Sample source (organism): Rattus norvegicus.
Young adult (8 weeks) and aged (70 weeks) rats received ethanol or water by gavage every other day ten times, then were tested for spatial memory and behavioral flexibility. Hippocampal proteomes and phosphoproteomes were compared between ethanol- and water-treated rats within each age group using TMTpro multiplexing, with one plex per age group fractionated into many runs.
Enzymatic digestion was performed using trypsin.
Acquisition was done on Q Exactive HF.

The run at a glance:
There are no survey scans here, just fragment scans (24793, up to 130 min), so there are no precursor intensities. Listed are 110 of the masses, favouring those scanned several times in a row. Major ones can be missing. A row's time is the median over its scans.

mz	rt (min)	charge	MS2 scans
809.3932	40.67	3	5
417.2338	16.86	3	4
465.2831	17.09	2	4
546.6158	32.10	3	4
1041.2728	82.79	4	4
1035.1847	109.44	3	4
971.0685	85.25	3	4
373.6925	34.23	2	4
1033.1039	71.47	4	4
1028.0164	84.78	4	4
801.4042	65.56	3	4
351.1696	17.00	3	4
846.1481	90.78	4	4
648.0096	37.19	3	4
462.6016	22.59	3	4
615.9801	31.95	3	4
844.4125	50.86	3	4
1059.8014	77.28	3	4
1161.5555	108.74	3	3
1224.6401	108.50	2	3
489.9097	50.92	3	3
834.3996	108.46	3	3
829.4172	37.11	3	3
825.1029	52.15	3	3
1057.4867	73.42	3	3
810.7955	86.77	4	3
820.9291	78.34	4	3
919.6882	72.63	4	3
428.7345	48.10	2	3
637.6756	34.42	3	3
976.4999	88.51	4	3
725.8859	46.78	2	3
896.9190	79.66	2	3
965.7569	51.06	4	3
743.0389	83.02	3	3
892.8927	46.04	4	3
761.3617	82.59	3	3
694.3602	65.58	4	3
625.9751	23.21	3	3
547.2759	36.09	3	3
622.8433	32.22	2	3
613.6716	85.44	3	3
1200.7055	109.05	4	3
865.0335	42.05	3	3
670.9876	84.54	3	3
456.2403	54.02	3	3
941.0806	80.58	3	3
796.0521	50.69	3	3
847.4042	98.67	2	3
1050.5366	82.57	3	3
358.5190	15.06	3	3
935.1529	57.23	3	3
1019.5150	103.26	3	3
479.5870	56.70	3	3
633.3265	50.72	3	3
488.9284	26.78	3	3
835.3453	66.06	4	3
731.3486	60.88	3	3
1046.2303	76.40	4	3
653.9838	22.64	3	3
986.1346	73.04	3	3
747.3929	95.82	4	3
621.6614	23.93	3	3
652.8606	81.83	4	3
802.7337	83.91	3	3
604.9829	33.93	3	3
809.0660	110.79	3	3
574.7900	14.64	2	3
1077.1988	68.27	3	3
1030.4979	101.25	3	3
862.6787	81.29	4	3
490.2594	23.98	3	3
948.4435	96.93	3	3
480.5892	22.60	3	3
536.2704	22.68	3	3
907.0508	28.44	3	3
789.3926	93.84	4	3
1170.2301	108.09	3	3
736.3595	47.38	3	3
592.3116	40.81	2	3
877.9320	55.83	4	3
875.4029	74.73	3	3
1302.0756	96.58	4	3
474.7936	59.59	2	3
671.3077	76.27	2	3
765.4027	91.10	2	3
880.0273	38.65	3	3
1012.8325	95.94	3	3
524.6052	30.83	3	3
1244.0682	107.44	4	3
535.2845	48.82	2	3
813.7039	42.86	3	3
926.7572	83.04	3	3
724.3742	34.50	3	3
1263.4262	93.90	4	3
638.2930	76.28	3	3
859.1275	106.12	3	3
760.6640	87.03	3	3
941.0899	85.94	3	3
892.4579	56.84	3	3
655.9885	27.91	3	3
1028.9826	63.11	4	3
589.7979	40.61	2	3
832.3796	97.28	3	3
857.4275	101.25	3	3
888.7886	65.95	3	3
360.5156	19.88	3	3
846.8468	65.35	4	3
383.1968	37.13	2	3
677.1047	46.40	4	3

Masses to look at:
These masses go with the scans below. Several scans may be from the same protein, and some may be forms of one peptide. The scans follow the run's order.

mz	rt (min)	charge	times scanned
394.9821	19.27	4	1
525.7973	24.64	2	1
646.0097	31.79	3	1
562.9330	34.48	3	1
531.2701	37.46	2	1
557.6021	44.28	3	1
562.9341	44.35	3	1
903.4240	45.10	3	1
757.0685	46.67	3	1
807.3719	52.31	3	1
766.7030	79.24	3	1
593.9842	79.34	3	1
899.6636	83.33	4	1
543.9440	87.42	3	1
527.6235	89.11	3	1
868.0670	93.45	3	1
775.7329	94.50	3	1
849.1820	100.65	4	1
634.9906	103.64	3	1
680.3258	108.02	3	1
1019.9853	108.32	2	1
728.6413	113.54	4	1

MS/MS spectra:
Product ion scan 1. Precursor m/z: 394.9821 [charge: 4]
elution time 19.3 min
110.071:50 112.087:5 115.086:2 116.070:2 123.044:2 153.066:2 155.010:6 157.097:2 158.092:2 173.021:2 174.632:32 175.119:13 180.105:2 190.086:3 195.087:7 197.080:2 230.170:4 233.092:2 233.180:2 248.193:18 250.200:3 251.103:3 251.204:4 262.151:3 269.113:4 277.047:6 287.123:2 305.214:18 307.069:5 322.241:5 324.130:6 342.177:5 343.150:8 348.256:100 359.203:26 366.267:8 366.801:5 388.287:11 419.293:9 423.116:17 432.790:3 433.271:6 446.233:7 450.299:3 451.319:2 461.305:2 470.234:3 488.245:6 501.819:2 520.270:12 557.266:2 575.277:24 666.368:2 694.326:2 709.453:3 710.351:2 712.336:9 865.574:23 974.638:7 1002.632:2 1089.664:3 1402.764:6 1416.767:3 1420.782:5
Proposed peptides:
1. [TMTpro]-QK[TMTpro]HSEPSR | high
Protein: Neurofilament light polypeptide (Nefl, P19527)
Ions assigned: 175.12 y1, 262.15 y2, 359.20 y3, 180.11 y3 2+, 488.25 y4, 575.28 y5, 712.34 y6, 433.27 b1, 865.57 b2, 1002.63 b3, 501.82 b3 2+, 1089.66 b4, 158.09 y1-NH3, 342.18 y3-NH3, 470.23 y4-H2O, 557.27 y5-H2O, 694.33 y6-H2O, 974.64 a3, 110.07 immonium H, 112.09 immonium R-NH3, 305.21 whole tag

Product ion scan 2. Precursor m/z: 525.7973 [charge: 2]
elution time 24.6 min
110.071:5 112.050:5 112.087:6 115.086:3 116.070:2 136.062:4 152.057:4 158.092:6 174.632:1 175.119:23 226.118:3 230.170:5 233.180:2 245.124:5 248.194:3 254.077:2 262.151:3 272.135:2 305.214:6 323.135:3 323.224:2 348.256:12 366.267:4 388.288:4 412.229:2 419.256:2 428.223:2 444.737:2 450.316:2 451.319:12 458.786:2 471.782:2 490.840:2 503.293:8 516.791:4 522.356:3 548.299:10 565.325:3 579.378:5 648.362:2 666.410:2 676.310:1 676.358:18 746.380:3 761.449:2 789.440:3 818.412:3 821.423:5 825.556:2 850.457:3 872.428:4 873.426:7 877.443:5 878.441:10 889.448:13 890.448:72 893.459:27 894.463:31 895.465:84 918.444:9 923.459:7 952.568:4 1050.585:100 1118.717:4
Proposed peptides:
1. [TMTpro]-GGEQISR | fairly high
Protein: Far upstream element-binding protein 1 (Fubp1, Q32PX7)
Ions assigned: 175.12 y1, 262.15 y2, 503.29 y4, 419.26 b2, 548.30 b3, 676.36 b4, 789.44 b5, 158.09 y1-NH3, 245.12 y2-NH3, 648.36 a4, 761.45 a5, 516.79 parent-H2O 2+, 1050.59 parent, 112.09 immonium R-NH3, 305.21 whole tag

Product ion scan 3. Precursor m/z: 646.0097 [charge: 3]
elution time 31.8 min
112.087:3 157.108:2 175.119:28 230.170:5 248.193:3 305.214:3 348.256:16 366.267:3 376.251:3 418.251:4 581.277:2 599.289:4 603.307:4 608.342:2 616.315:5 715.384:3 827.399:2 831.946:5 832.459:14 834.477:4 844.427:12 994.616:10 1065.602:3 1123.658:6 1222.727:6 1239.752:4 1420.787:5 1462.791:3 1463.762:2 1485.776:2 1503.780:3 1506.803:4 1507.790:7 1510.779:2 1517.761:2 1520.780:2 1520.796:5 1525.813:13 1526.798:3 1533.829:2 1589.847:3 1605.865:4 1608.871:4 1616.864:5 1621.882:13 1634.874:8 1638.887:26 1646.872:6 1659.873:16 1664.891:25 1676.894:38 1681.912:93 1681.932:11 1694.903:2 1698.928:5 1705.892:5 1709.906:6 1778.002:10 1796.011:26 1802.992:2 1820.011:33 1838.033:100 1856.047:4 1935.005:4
Proposed peptides:
1. [TMTpro]-AAK[TMTpro]DEVS[Phospho]ESRR | fairly high
2. [TMTpro]-AAK[TMTpro]DEVSES[Phospho]RR | very low
Protein: Neurofilament light polypeptide (Nefl, P19527)
Ions assigned, taking the likeliest candidate: 175.12 y1, 418.25 y3, 376.25 b1, 994.62 b4, 1123.66 b5, 1222.73 b6, 157.11 y1-H2O, 616.32 y5-H3PO4, 715.38 y6-H3PO4, 844.43 y7-H3PO4, 1462.79 y10-H3PO4, 1420.79 b8-H3PO4, 832.46 b10-H3PO4 2+, 348.26 a1, 112.09 immonium R-NH3, 305.21 whole tag

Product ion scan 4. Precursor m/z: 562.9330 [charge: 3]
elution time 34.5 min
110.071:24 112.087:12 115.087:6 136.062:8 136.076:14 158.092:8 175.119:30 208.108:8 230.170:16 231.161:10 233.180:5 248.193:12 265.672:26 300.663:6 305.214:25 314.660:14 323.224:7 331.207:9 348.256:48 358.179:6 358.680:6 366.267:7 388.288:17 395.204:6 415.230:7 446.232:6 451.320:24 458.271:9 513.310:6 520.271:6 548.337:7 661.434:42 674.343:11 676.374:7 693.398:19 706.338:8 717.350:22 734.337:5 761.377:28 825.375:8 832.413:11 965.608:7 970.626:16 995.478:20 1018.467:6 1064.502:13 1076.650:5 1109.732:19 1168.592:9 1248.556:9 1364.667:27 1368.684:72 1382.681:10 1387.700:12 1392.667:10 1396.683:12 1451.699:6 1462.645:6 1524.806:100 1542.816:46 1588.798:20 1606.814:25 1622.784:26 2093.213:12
Proposed peptides:
1. [TMTpro]-RS[Phospho]YASSETM[Oxidation]VR | fairly high
Protein: Glial fibrillary acidic protein (Gfap, P47819)
Ions assigned: 175.12 y1, 825.38 y7, 231.16 b1 2+, 314.66 b2 2+, 158.09 y1-NH3, 458.27 y4-CH4SO, 674.34 y6-CH4SO, 761.38 y7-CH4SO, 832.41 y8-CH4SO, 995.48 y9-CH4SO, 265.67 b2-H3PO4 2+, 693.40 b3-H3PO4, 1018.47 b6-H2O, 1168.59 b8-H3PO4, 1248.56 b8-H2O, 112.09 immonium R-NH3, 136.08 immonium Y, 305.21 whole tag

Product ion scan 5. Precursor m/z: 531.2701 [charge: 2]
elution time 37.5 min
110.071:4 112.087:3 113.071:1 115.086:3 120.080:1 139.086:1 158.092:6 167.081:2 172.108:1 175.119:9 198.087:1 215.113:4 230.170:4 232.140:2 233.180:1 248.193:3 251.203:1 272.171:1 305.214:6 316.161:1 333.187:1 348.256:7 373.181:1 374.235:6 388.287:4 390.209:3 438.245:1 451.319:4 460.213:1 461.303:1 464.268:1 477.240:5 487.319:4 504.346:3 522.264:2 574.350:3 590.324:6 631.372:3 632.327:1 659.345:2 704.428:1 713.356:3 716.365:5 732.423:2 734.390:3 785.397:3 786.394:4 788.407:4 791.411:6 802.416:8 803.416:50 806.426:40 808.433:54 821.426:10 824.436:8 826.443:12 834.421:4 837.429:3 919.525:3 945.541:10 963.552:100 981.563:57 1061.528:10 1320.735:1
Proposed peptides:
1. [TMTpro]-S[Phospho]LSGTGR | fairly high
Protein: KIAA0930 homolog (Kiaa0930, A0ABK0L637)
Ions assigned: 175.12 y1, 232.14 y2, 333.19 y3, 390.21 y4, 477.24 y5, 590.32 y6, 158.09 y1-NH3, 215.11 y2-NH3, 316.16 y3-NH3, 373.18 y4-NH3, 460.21 y5-NH3, 487.32 b2-H3PO4, 574.35 b3-H3PO4, 631.37 b4-H3PO4, 732.42 b5-H3PO4, 522.26 parent-H2O 2+, 1061.53 parent, 112.09 immonium R-NH3, 305.21 whole tag

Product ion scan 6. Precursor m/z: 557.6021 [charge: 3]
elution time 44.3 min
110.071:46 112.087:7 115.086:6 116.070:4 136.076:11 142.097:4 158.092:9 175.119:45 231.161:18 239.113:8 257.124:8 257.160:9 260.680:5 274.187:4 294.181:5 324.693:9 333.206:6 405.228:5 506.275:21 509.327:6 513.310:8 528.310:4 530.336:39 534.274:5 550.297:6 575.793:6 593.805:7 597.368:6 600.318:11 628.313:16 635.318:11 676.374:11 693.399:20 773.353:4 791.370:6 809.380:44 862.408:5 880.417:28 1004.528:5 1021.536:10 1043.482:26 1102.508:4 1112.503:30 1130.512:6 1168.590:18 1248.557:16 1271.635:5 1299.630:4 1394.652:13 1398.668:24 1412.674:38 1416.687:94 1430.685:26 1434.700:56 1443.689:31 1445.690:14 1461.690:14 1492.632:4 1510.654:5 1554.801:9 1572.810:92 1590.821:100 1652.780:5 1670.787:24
Against scan 4, the neutral mass is about 15.99 Da lighter. Recurring here: that scan's b1 2+ and y1. Moved by the same mass: scan 4's y7 to 809.38.
Proposed peptides:
1. [TMTpro]-RS[Phospho]YASSETMVR | high
Protein: Glial fibrillary acidic protein (Gfap, P47819)
Ions assigned: 175.12 y1, 274.19 y2, 405.23 y3, 506.28 y4, 635.32 y5, 809.38 y7, 880.42 y8, 1043.48 y9, 231.16 b1 2+, 628.31 b2, 791.37 b3, 862.41 b4, 158.09 y1-NH3, 257.16 y2-NH3, 1112.50 y10-H3PO4, 530.34 b2-H3PO4, 693.40 b3-H3PO4, 534.27 b7-H3PO4 2+, 1168.59 b8-H3PO4, 1248.56 b8-H2O, 1299.63 b9-H3PO4, 600.32 a2, 1670.79 parent, 112.09 immonium R-NH3, 136.08 immonium Y

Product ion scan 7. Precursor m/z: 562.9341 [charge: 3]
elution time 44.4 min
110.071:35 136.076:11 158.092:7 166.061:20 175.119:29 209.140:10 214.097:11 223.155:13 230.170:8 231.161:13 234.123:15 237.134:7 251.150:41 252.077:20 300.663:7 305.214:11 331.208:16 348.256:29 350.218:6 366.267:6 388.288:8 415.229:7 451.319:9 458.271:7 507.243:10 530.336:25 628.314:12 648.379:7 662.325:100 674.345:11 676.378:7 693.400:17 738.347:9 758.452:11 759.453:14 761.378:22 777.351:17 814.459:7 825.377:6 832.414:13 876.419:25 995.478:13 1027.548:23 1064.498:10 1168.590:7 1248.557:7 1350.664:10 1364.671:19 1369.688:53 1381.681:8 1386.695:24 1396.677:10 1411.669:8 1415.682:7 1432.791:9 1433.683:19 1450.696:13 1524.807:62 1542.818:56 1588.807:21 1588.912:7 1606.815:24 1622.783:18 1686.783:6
Same precursor as scan 4, but 10 min later. The peaks in common include that scan's b1 2+, y1 and y7.
Proposed peptides:
1. [TMTpro]-RS[Phospho]YASSETM[Oxidation]VR | fairly high
Protein: Glial fibrillary acidic protein (Gfap, P47819)
Ions assigned: 175.12 y1, 738.35 y6, 825.38 y7, 231.16 b1 2+, 628.31 b2, 158.09 y1-NH3, 458.27 y4-CH4SO, 674.35 y6-CH4SO, 761.38 y7-CH4SO, 832.41 y8-CH4SO, 995.48 y9-CH4SO, 530.34 b2-H3PO4, 693.40 b3-H3PO4, 1168.59 b8-H3PO4, 1248.56 b8-H2O, 1686.78 parent, 136.08 immonium Y, 305.21 whole tag

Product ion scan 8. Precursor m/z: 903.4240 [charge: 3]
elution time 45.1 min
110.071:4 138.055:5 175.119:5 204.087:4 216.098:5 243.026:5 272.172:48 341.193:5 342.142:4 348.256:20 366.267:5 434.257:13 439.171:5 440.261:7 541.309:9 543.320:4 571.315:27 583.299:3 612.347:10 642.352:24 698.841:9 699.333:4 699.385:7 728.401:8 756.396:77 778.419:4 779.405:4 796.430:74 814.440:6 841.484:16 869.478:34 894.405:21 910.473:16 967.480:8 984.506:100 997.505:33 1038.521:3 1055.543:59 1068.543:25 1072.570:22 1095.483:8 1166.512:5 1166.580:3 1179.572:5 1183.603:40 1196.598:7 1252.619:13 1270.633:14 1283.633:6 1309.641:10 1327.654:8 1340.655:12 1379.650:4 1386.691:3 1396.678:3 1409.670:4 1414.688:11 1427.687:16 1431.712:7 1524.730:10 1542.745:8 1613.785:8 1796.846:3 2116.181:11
Proposed peptides:
1. [TMTpro]-EHANIDAQSGSQASNPSATVS[Phospho]PR | high
Protein: NAD-dependent protein deacetylase sirtuin-2 (Sirt2, Q5RJQ4)
Ions assigned: 175.12 y1, 272.17 y2, 439.17 y3, 894.41 y8, 1095.48 y10, 1166.51 y11, 434.26 b1, 571.32 b2, 642.35 b3, 756.40 b4, 869.48 b5, 984.51 b6, 1055.54 b7, 1183.60 b8, 1270.63 b9, 1327.65 b10, 1414.69 b11, 1542.75 b12, 1613.79 b13, 341.19 y3-H3PO4, 440.26 y4-H3PO4, 541.31 y5-H3PO4, 612.35 y6-H3PO4, 699.39 y7-H3PO4, 796.43 y8-H3PO4, 910.47 y9-H3PO4, 997.51 y10-H3PO4, 1068.54 y11-H3PO4, 1196.60 y12-H3PO4, 1283.63 y13-H3PO4, 1340.66 y14-H3PO4, 1427.69 y15-H3PO4, 967.48 b6-NH3, 1038.52 b7-NH3, 1166.58 b8-NH3, 583.30 b8-H2O 2+, 1252.62 b9-H2O, 1309.64 b10-H2O, 1396.68 b11-H2O, 698.84 b11-H2O 2+, 699.33 b11-NH3 2+, 1524.73 b12-H2O, 1796.85 b15-H2O, 543.32 a2, 728.40 a4, 841.48 a5, 1386.69 a11, 216.10 QS internal, 110.07 immonium H

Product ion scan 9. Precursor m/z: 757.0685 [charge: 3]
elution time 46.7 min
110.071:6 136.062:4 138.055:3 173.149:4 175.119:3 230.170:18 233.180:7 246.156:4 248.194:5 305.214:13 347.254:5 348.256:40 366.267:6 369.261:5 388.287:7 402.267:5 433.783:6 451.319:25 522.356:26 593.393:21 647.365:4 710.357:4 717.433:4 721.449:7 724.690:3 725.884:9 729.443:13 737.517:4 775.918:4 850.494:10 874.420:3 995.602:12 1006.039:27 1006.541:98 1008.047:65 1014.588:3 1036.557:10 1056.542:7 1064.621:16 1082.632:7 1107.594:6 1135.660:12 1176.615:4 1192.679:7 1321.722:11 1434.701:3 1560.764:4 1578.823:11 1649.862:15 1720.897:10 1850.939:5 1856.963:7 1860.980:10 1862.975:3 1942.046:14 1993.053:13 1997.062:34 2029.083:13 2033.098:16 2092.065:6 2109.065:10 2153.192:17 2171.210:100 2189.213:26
Proposed peptides:
1. [TMTpro]-K[TMTpro]EES[Phospho]AGEEQAAK[TMTpro] | high
Protein: Neurofilament light polypeptide (Nefl, P19527)
Ions assigned: 451.32 y1, 522.36 y2, 593.39 y3, 721.45 y4, 850.49 y5, 1036.56 y7, 1107.59 y8, 737.52 b1, 369.26 b1 2+, 433.78 b2 2+, 995.60 b3, 710.36 b7 2+, 874.42 b10 2+, 1176.62 y9-H3PO4, 1434.70 y11-H3PO4, 1064.62 b4-H3PO4, 1135.66 b5-H3PO4, 1192.68 b6-H3PO4, 1321.72 b7-H3PO4, 725.88 b8-H3PO4 2+, 1578.82 b9-H3PO4, 1649.86 b10-H3PO4, 1720.90 b11-H3PO4, 305.21 whole tag

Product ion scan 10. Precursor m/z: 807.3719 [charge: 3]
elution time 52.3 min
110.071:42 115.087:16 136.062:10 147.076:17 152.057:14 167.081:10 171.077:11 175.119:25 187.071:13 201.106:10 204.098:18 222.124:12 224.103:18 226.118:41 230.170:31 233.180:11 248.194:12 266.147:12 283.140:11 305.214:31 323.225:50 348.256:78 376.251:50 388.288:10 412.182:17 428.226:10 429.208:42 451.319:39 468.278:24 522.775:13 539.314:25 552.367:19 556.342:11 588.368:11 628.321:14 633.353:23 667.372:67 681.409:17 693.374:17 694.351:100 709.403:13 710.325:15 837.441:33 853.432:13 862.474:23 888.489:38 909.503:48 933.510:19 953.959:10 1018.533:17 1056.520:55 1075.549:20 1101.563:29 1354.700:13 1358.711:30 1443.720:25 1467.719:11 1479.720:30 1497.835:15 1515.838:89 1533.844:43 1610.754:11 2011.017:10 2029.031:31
Proposed peptides:
1. [TMTpro]-YAQTS[Phospho]PQGM[Oxidation]PQHPPAPQGQ | fairly high
2. [TMTpro]-YAQT[Phospho]SPQGM[Oxidation]PQHPPAPQGQ | very low
Protein: Far upstream element-binding protein 1 (Fubp1, Q32PX7)
Ions assigned, taking the likeliest candidate: 147.08 y1, 204.10 y2, 429.21 y4, 694.35 y7, 1056.52 y10, 468.28 b1, 539.31 b2, 667.37 b3, 187.07 y2-NH3, 412.18 y4-NH3, 837.44 b5-H3PO4, 283.14 PQG internal, 628.32 PQHPPA internal, 110.07 immonium H, 305.21 whole tag

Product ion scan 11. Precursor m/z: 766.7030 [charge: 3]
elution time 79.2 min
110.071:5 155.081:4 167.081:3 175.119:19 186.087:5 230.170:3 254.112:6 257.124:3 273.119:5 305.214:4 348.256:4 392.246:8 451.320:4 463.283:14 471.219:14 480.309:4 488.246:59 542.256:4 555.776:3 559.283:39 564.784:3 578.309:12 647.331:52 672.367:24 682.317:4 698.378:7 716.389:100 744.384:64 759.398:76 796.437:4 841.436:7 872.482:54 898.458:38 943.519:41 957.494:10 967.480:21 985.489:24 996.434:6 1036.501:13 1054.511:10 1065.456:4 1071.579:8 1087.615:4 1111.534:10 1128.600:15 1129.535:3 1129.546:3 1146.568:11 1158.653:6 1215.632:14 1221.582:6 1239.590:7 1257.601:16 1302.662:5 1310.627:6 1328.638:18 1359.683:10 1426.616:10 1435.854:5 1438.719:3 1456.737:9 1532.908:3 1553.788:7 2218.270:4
Proposed peptides:
1. [TMTpro]-SADS[Phospho]PPGSSGQALSLAPSER | high
Protein: Sine oculis-binding protein homolog (Sobp, A7XYI6)
Ions assigned: 175.12 y1, 488.25 y4, 559.28 y5, 672.37 y6, 759.40 y7, 872.48 y8, 943.52 y9, 1071.58 y10, 1128.60 y11, 1215.63 y12, 1302.66 y13, 1359.68 y14, 1456.74 y15, 1553.79 y16, 392.25 b1, 463.28 b2, 578.31 b3, 996.43 b7, 1426.62 b12, 471.22 y4-NH3, 542.26 y5-NH3, 1438.72 y15-H2O, 647.33 b4-H3PO4, 744.38 b5-H3PO4, 841.44 b6-H3PO4, 898.46 b7-H3PO4, 985.49 b8-H3PO4, 1065.46 b8-H2O, 1129.55 b10-H3PO4, 1257.60 b11-H3PO4, 1328.64 b12-H3PO4, 155.08 PG internal, 186.09 GQ internal, 257.12 GQA internal, 273.12 SGQ internal, 305.21 whole tag

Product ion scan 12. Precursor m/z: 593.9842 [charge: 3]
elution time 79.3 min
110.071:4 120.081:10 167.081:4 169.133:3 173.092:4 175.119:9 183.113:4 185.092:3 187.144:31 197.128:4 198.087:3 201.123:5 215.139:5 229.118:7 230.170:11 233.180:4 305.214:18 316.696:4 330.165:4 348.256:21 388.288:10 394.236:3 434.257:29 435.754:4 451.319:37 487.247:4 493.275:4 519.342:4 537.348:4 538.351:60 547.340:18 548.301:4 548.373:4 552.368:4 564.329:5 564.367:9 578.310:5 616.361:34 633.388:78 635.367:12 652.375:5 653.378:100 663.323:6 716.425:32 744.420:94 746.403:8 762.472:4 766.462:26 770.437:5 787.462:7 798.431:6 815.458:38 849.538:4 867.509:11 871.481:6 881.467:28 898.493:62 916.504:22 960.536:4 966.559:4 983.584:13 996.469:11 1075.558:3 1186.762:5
Proposed peptides:
1. [TMTpro]-ELS[Phospho]QATIDSK[TMTpro] | high
Protein: Phospholipase A-2-activating protein (Plaa, P54319)
Ions assigned: 451.32 y1, 538.35 y2, 653.38 y3, 766.46 y4, 867.51 y5, 434.26 b1, 547.34 b2, 635.37 y3-H2O, 616.36 b3-H3PO4, 744.42 b4-H3PO4, 815.46 b5-H3PO4, 916.50 b6-H3PO4, 996.47 b6-H2O, 519.34 a2, 173.09 AT internal, 187.14 TI-CO internal, 197.13 TI-H2O internal, 201.12 ID-CO internal, 215.14 TI internal, 229.12 ID internal, 330.17 TID internal, 305.21 whole tag

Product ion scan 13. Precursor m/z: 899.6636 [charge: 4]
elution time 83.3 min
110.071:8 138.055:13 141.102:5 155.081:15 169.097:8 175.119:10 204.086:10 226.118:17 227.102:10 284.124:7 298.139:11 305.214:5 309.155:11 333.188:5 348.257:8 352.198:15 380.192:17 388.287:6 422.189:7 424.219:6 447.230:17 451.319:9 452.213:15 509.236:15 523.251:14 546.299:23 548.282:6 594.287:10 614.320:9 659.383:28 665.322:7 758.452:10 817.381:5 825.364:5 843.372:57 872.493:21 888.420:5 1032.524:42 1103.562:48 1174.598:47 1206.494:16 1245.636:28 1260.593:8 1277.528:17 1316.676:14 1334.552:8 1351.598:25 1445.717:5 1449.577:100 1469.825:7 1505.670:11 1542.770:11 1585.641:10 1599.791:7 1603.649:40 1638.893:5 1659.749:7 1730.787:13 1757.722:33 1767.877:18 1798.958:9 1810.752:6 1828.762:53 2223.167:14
Proposed peptides:
1. [TMTpro]-DGHC[Carbamidomethyl]S[Phospho]PPAAGDPGPGAPAGPEAAAAC[Carbamidomethyl]NVIVNGTR | high
Protein: Sine oculis-binding protein homolog (Sobp, A7XYI6)
Ions assigned: 175.12 y1, 333.19 y3, 447.23 y4, 546.30 y5, 659.38 y6, 758.45 y7, 872.49 y8, 1032.52 y9, 1103.56 y10, 1174.60 y11, 1245.64 y12, 1316.68 y13, 1445.72 y14, 1542.77 y15, 1599.79 y16, 1767.88 y18, 614.32 b3, 1206.49 b8, 1277.53 b9, 1334.55 b10, 1449.58 b11, 1603.65 b13, 1757.72 b15, 1828.76 b16, 843.37 b5-H3PO4, 422.19 b5-H3PO4 2+, 1351.60 b11-H3PO4, 1505.67 b13-H3PO4, 1585.64 b13-H2O, 1659.75 b15-H3PO4, 1730.79 b16-H3PO4, 1810.75 b16-H2O, 141.10 PA-CO internal, 155.08 PG internal, 169.10 PA internal, 226.12 PGA internal, 227.10 PE internal, 284.12 GPE internal, 298.14 PEA internal, 309.16 PGPG internal, 380.19 PGPGA internal, 452.21 PAGPE internal, 509.24 PPAAGD internal, 523.25 PAGPEA internal, 110.07 immonium H, 305.21 whole tag

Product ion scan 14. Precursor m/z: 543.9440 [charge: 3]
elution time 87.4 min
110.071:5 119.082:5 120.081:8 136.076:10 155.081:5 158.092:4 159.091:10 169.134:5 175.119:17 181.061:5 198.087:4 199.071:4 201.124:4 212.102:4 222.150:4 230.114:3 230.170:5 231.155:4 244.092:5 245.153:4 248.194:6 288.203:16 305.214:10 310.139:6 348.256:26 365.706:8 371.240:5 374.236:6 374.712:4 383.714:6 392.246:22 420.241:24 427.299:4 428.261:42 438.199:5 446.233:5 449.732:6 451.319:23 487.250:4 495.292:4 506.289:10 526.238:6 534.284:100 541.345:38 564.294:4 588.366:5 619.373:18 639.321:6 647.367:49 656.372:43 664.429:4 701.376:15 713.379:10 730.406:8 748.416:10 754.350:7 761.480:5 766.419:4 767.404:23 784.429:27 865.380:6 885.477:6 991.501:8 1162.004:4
Proposed peptides:
1. [TMTpro]-DNLTQDLGT[Phospho]LR | high
Protein: Glial fibrillary acidic protein (Gfap, P47819)
Ions assigned: 175.12 y1, 288.20 y2, 526.24 y4, 639.32 y5, 754.35 y6, 420.24 b1, 534.28 b2, 647.37 b3, 748.42 b4, 991.50 b6, 158.09 y1-NH3, 371.24 y3-H3PO4, 428.26 y4-H3PO4, 541.35 y5-H3PO4, 656.37 y6-H3PO4, 784.43 y7-H3PO4, 865.38 y7-NH3, 885.48 y8-H3PO4, 730.41 b4-H2O, 392.25 a1, 506.29 a2, 619.37 a3, 212.10 TQ-H2O internal, 230.11 TQ internal, 244.09 QD internal, 305.21 whole tag

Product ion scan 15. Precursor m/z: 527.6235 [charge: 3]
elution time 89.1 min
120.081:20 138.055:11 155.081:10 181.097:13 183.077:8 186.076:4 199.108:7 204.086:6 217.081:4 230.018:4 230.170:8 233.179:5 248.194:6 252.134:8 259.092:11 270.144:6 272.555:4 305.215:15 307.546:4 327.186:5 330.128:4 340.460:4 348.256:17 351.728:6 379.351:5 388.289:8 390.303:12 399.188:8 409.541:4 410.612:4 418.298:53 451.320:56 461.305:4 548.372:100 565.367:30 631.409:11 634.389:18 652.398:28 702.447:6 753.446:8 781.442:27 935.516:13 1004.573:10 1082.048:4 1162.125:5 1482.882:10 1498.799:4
Proposed peptides:
1. [TMTpro]-IFSEAT[Phospho]PK[TMTpro] | high
Protein: NAD-dependent protein deacetylase sirtuin-2 (Sirt2, Q5RJQ4)
Ions assigned: 451.32 y1, 548.37 y2, 418.30 b1, 565.37 b2, 652.40 b3, 781.44 b4, 631.41 y3-H3PO4, 702.45 y4-H3PO4, 351.73 y4-H3PO4 2+, 634.39 b3-H2O, 935.52 b6-H3PO4, 390.30 a1, 753.45 a4, 217.08 SE internal, 120.08 immonium F, 305.22 whole tag

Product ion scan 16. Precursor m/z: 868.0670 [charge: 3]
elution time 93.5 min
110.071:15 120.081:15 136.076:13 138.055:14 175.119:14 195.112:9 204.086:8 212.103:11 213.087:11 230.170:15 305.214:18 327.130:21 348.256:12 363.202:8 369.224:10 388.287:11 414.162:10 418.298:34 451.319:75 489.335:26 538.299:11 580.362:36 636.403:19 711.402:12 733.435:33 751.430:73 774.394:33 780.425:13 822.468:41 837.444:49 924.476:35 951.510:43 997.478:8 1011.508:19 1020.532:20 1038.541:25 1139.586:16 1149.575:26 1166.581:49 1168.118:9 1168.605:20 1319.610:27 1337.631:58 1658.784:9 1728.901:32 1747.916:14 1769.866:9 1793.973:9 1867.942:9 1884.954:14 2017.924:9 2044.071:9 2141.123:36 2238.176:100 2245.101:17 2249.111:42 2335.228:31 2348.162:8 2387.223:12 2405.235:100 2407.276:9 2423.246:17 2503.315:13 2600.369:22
Proposed peptides:
1. [TMTpro]-IAFDAESEPNN[Deamidated]SSGS[Phospho]MEK[TMTpro] | low
2. [TMTpro]-IAFDAESEPN[Deamidated]NSSGS[Phospho]MEK[TMTpro] | low
Protein: Engulfment and cell motility 1 (Elmo1, G8CYZ7)
Ions assigned, taking the likeliest candidate: 451.32 y1, 580.36 y2, 711.40 y3, 418.30 b1, 489.34 b2, 636.40 b3, 751.43 b4, 822.47 b5, 951.51 b6, 1038.54 b7, 780.43 y4-H3PO4, 837.44 y5-H3PO4, 924.48 y6-H3PO4, 1011.51 y7-H3PO4, 1337.63 y10-H3PO4, 1020.53 b7-H2O, 1149.58 b8-H2O, 212.10 PN internal, 327.13 PNN[Deamidated] internal, 414.16 PNN[Deamidated]S internal, 120.08 immonium F, 305.21 whole tag

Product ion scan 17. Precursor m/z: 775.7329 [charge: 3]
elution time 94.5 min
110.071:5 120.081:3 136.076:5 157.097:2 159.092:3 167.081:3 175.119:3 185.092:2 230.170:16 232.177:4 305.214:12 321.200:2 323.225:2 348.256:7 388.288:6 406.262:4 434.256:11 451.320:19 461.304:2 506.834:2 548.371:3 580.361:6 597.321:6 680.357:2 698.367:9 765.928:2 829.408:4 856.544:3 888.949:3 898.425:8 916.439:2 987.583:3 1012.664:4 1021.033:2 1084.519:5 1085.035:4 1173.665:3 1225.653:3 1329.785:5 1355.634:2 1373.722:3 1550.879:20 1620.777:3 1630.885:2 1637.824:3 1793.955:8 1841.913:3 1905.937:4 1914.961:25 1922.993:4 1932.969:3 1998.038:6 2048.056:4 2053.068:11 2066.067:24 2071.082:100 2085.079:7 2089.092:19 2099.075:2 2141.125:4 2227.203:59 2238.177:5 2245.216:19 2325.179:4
Proposed peptides:
1. [TMTpro]-EYTMS[Phospho]WMK[TMTpro]EK[TMTpro] | high
Protein: NAD-dependent protein deacetylase sirtuin-2 (Sirt2, Q5RJQ4)
Ions assigned: 451.32 y1, 580.36 y2, 1012.66 y3, 506.83 y3 2+, 1329.79 y5, 434.26 b1, 597.32 b2, 698.37 b3, 829.41 b4, 1630.89 y8-H3PO4, 1793.96 y9-H3PO4, 680.36 b3-H2O, 898.43 b5-H3PO4, 888.95 b9-H3PO4 2+, 406.26 a1, 2325.18 parent, 136.08 immonium Y, 159.09 immonium W, 305.21 whole tag

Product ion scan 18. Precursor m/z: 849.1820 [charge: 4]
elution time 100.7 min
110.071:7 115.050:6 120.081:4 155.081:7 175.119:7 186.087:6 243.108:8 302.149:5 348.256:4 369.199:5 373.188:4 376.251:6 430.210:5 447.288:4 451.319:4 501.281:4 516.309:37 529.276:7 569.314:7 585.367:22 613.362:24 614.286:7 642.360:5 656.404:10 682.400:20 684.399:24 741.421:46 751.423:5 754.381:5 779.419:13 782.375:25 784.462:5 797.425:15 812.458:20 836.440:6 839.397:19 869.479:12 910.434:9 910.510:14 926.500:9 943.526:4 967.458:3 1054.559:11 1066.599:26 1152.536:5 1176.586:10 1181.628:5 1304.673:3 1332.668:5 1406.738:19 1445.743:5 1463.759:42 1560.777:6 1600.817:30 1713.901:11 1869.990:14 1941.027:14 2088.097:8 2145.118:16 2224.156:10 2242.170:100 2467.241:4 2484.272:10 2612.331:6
Proposed peptides:
1. [TMTpro]-AAS[Phospho]PAGAGGQPGFAGVLHGPQDGVIDLTVGHR | high
Protein: Sine oculis-binding protein homolog (Sobp, A7XYI6)
Ions assigned: 175.12 y1, 369.20 y3, 569.31 y5, 682.40 y6, 797.43 y7, 910.51 y8, 1066.60 y10, 1181.63 y11, 1406.74 y13, 1463.76 y14, 1600.82 y15, 1713.90 y16, 1869.99 y18, 1941.03 y19, 2088.10 y20, 2145.12 y21, 2242.17 y22, 2484.27 y25, 2612.33 y27, 376.25 b1, 447.29 b2, 614.29 b3, 782.38 b5, 839.40 b6, 910.43 b7, 967.46 b8, 1152.54 b10, 779.42 y7-H2O, 1445.74 y14-H2O, 2224.16 y22-H2O, 2467.24 y25-NH3, 516.31 b3-H3PO4, 613.36 b4-H3PO4, 684.40 b5-H3PO4, 741.42 b6-H3PO4, 812.46 b7-H3PO4, 869.48 b8-H3PO4, 926.50 b9-H3PO4, 1054.56 b10-H3PO4, 348.26 a1, 754.38 a5, 115.05 GG internal, 155.08 PG internal, 186.09 GQ internal, 243.11 GGQ internal, 302.15 PGF internal, 373.19 PGFA internal, 430.21 QPGF internal, 529.28 PGFAGV internal, 110.07 immonium H, 120.08 immonium F

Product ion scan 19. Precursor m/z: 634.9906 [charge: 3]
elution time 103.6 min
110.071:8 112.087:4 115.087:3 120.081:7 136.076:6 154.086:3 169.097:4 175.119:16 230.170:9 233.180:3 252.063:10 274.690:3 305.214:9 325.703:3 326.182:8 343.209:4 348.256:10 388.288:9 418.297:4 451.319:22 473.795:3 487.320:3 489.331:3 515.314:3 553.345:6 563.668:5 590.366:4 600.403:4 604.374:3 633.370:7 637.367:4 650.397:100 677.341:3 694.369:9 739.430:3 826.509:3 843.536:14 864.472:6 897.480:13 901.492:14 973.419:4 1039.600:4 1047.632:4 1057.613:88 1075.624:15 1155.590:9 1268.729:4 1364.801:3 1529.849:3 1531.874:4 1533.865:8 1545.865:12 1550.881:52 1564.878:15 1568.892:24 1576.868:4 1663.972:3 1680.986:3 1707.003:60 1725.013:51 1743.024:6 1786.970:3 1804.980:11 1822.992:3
Proposed peptides:
1. [TMTpro]-LS[Phospho]LSRMT[Phospho]PPLPAR | medium
2. [TMTpro]-LSLS[Phospho]RMT[Phospho]PPLPAR | very low
Protein: Glial fibrillary acidic protein (Gfap, P47819)
Ions assigned, taking the likeliest candidate: 175.12 y1, 343.21 y3, 553.35 y5, 650.40 y6, 325.70 y6 2+, 418.30 b1, 326.18 y3-NH3, 633.37 y6-NH3, 864.47 y8-H3PO4, 487.32 b2-H3PO4, 600.40 b3-H3PO4, 843.54 b5-H3PO4, 1155.59 b7-H3PO4, 112.09 immonium R-NH3, 305.21 whole tag

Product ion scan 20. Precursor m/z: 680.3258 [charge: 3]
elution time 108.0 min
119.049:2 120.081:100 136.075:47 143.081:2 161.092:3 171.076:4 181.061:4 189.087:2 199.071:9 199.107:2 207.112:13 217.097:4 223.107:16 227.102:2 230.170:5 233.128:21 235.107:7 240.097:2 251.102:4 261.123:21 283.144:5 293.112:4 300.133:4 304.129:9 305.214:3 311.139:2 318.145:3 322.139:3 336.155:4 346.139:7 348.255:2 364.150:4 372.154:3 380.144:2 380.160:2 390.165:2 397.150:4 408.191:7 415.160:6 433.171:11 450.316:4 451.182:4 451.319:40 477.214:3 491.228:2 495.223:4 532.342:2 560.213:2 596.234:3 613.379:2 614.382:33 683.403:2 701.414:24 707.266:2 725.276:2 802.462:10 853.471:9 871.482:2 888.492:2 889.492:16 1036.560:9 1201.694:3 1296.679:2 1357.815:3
Proposed peptides:
1. [Acetyl]-SSFSYEPYFSTSYK[TMTpro] | high
Protein: Neurofilament light polypeptide (Nefl, P19527)
Ions assigned: 451.32 y1, 614.38 y2, 701.41 y3, 802.46 y4, 889.49 y5, 1036.56 y6, 1296.68 y8, 364.15 b3, 451.18 b4, 683.40 y3-H2O, 871.48 y5-H2O, 199.07 b2-H2O, 346.14 b3-H2O, 433.17 b4-H2O, 596.23 b5-H2O, 725.28 b6-H2O, 189.09 a2, 336.16 a3, 199.11 EP-CO internal, 207.11 SF-CO internal, 217.10 SF-H2O internal, 223.11 SY-CO internal, 227.10 EP internal, 233.13 PY-CO internal, 235.11 SF internal, 251.10 SY internal, 261.12 PY internal, 283.14 YF-CO internal, 293.11 YE internal, 304.13 SFS-H2O internal, 311.14 YF internal, 322.14 SFS internal, 372.15 YEP-H2O internal, 380.14 SYE internal, 390.17 YEP internal, 408.19 PYF internal, 495.22 PYFS internal, 120.08 immonium F, 136.08 immonium Y, 305.21 whole tag

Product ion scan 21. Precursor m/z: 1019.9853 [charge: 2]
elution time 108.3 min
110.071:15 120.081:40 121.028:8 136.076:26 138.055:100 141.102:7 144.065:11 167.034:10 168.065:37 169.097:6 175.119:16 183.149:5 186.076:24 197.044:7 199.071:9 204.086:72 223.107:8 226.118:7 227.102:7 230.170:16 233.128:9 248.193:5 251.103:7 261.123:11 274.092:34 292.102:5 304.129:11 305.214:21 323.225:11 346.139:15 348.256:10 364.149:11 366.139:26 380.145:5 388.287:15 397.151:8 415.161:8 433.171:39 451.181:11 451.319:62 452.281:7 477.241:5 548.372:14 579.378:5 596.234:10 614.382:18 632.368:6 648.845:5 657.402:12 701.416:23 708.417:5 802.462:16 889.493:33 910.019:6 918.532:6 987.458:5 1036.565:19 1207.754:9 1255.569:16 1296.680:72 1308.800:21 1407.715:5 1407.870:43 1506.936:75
Same neutral mass as scan 20, at another charge and at about the same time. The peaks in common include that scan's b4, y1, y2, y3, y4, y5, y6 and y8.
Proposed peptides:
1. [Acetyl]-SSFSYEPYFSTSYK[TMTpro] | high
Protein: Neurofilament light polypeptide (Nefl, P19527)
Ions assigned: 451.32 y1, 614.38 y2, 701.42 y3, 802.46 y4, 889.49 y5, 1036.57 y6, 1296.68 y8, 648.85 y8 2+, 364.15 b3, 451.18 b4, 1407.72 y9-H2O, 199.07 b2-H2O, 346.14 b3-H2O, 433.17 b4-H2O, 596.23 b5-H2O, 380.15 SYE internal, 120.08 immonium F, 136.08 immonium Y, 305.21 whole tag

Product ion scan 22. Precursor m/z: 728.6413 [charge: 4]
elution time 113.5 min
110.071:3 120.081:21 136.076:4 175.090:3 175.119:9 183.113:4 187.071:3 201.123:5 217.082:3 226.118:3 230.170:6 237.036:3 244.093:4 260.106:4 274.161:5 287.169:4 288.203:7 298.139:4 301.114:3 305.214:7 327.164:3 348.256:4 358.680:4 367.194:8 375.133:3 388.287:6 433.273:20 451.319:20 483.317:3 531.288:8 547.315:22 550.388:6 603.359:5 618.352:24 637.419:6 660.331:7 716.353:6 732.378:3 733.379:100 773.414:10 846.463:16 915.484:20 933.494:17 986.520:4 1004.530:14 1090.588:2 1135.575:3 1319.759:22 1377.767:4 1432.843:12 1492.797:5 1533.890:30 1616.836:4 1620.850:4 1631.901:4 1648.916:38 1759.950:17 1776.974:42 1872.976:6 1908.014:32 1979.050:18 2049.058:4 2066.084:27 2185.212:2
Proposed peptides:
1. [TMTpro]-QNADISAMQDTINK[TMTpro]LENELR | high
Protein: Neurofilament light polypeptide (Nefl, P19527)
Ions assigned: 175.12 y1, 288.20 y2, 531.29 y4, 660.33 y5, 773.41 y6, 603.36 y7 2+, 1319.76 y8, 1432.84 y9, 1533.89 y10, 1648.92 y11, 1776.97 y12, 1908.01 y13, 1979.05 y14, 2066.08 y15, 433.27 b1, 547.32 b2, 618.35 b3, 733.38 b4, 846.46 b5, 933.49 b6, 1004.53 b7, 1135.58 b8, 1631.90 y11-NH3, 1759.95 y12-NH3, 2049.06 y15-NH3, 716.35 b4-NH3, 915.48 b6-H2O, 986.52 b7-H2O, 183.11 IS-H2O internal, 187.07 AD internal, 201.12 IS internal, 217.08 DT internal, 244.09 QD internal, 260.11 MQ internal, 301.11 NAD internal, 375.13 MQD internal, 305.21 whole tag

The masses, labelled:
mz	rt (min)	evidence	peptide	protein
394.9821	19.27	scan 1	[TMTpro]-QK[TMTpro]HSEPSR	Nefl
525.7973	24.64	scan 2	[TMTpro]-GGEQISR	Fubp1
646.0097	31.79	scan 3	[TMTpro]-AAK[TMTpro]DEVS[Phospho]ESRR (site uncertain)	Nefl
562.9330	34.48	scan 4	[TMTpro]-RS[Phospho]YASSETM[Oxidation]VR	Gfap
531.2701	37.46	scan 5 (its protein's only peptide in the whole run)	[TMTpro]-S[Phospho]LSGTGR	KIAA0930 homolog (A0ABK0L637) (rests on one peptide)
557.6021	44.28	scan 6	[TMTpro]-RS[Phospho]YASSETMVR	Gfap
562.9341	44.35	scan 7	[TMTpro]-RS[Phospho]YASSETM[Oxidation]VR	Gfap
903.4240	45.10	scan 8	[TMTpro]-EHANIDAQSGSQASNPSATVS[Phospho]PR	Sirt2
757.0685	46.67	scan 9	[TMTpro]-K[TMTpro]EES[Phospho]AGEEQAAK[TMTpro]	Nefl
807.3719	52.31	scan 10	[TMTpro]-YAQTS[Phospho]PQGM[Oxidation]PQHPPAPQGQ (site uncertain)	Fubp1
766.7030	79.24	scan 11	[TMTpro]-SADS[Phospho]PPGSSGQALSLAPSER	Sobp
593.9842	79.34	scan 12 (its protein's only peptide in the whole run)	[TMTpro]-ELS[Phospho]QATIDSK[TMTpro]	Plaa (rests on one peptide)
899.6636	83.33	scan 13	[TMTpro]-DGHC[Carbamidomethyl]S[Phospho]PPAAGDPGPGAPAGPEAAAAC[Carbamidomethyl]NVIVNGTR	Sobp
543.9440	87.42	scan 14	[TMTpro]-DNLTQDLGT[Phospho]LR	Gfap
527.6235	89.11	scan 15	[TMTpro]-IFSEAT[Phospho]PK[TMTpro]	Sirt2
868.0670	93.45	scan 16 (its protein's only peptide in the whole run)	[TMTpro]-IAFDAESEPNN[Deamidated]SSGS[Phospho]MEK[TMTpro] (uncertain)	Elmo1 (rests on one peptide)
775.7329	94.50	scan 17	[TMTpro]-EYTMS[Phospho]WMK[TMTpro]EK[TMTpro]	Sirt2
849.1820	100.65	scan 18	[TMTpro]-AAS[Phospho]PAGAGGQPGFAGVLHGPQDGVIDLTVGHR	Sobp
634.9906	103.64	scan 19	[TMTpro]-LS[Phospho]LSRMT[Phospho]PPLPAR (site uncertain)	Gfap
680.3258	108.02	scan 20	[Acetyl]-SSFSYEPYFSTSYK[TMTpro]	Nefl
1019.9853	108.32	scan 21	[Acetyl]-SSFSYEPYFSTSYK[TMTpro]	Nefl
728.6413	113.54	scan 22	[TMTpro]-QNADISAMQDTINK[TMTpro]LENELR	Nefl

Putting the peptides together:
- Scans 1, 3, 9, 20, 21 and 22: 5 peptides of Neurofilament light polypeptide (Nefl, P19527). These scans cover residues 2-15, 127-134, 301-311, 341-360 and 528-539 of its 542 residues.
- Scans 2 and 10: 2 peptides of Far upstream element-binding protein 1 (Fubp1, Q32PX7). These scans cover residues 114-120 and 621-639 of its 639 residues.
- Scans 4, 6, 7, 14 and 19: 3 peptides of Glial fibrillary acidic protein (Gfap, P47819). These scans cover residues 11-21, 35-47 and 140-150 of its 430 residues.
- Scans 8, 15 and 17: 3 peptides of NAD-dependent protein deacetylase sirtuin-2 (Sirt2, Q5RJQ4). These scans cover residues 166-183 and 310-332 of its 350 residues.
- Scans 11, 13 and 18: 3 peptides of Sine oculis-binding protein homolog (Sobp, A7XYI6). These scans cover residues 594-613, 625-656 and 690-723 of its 864 residues.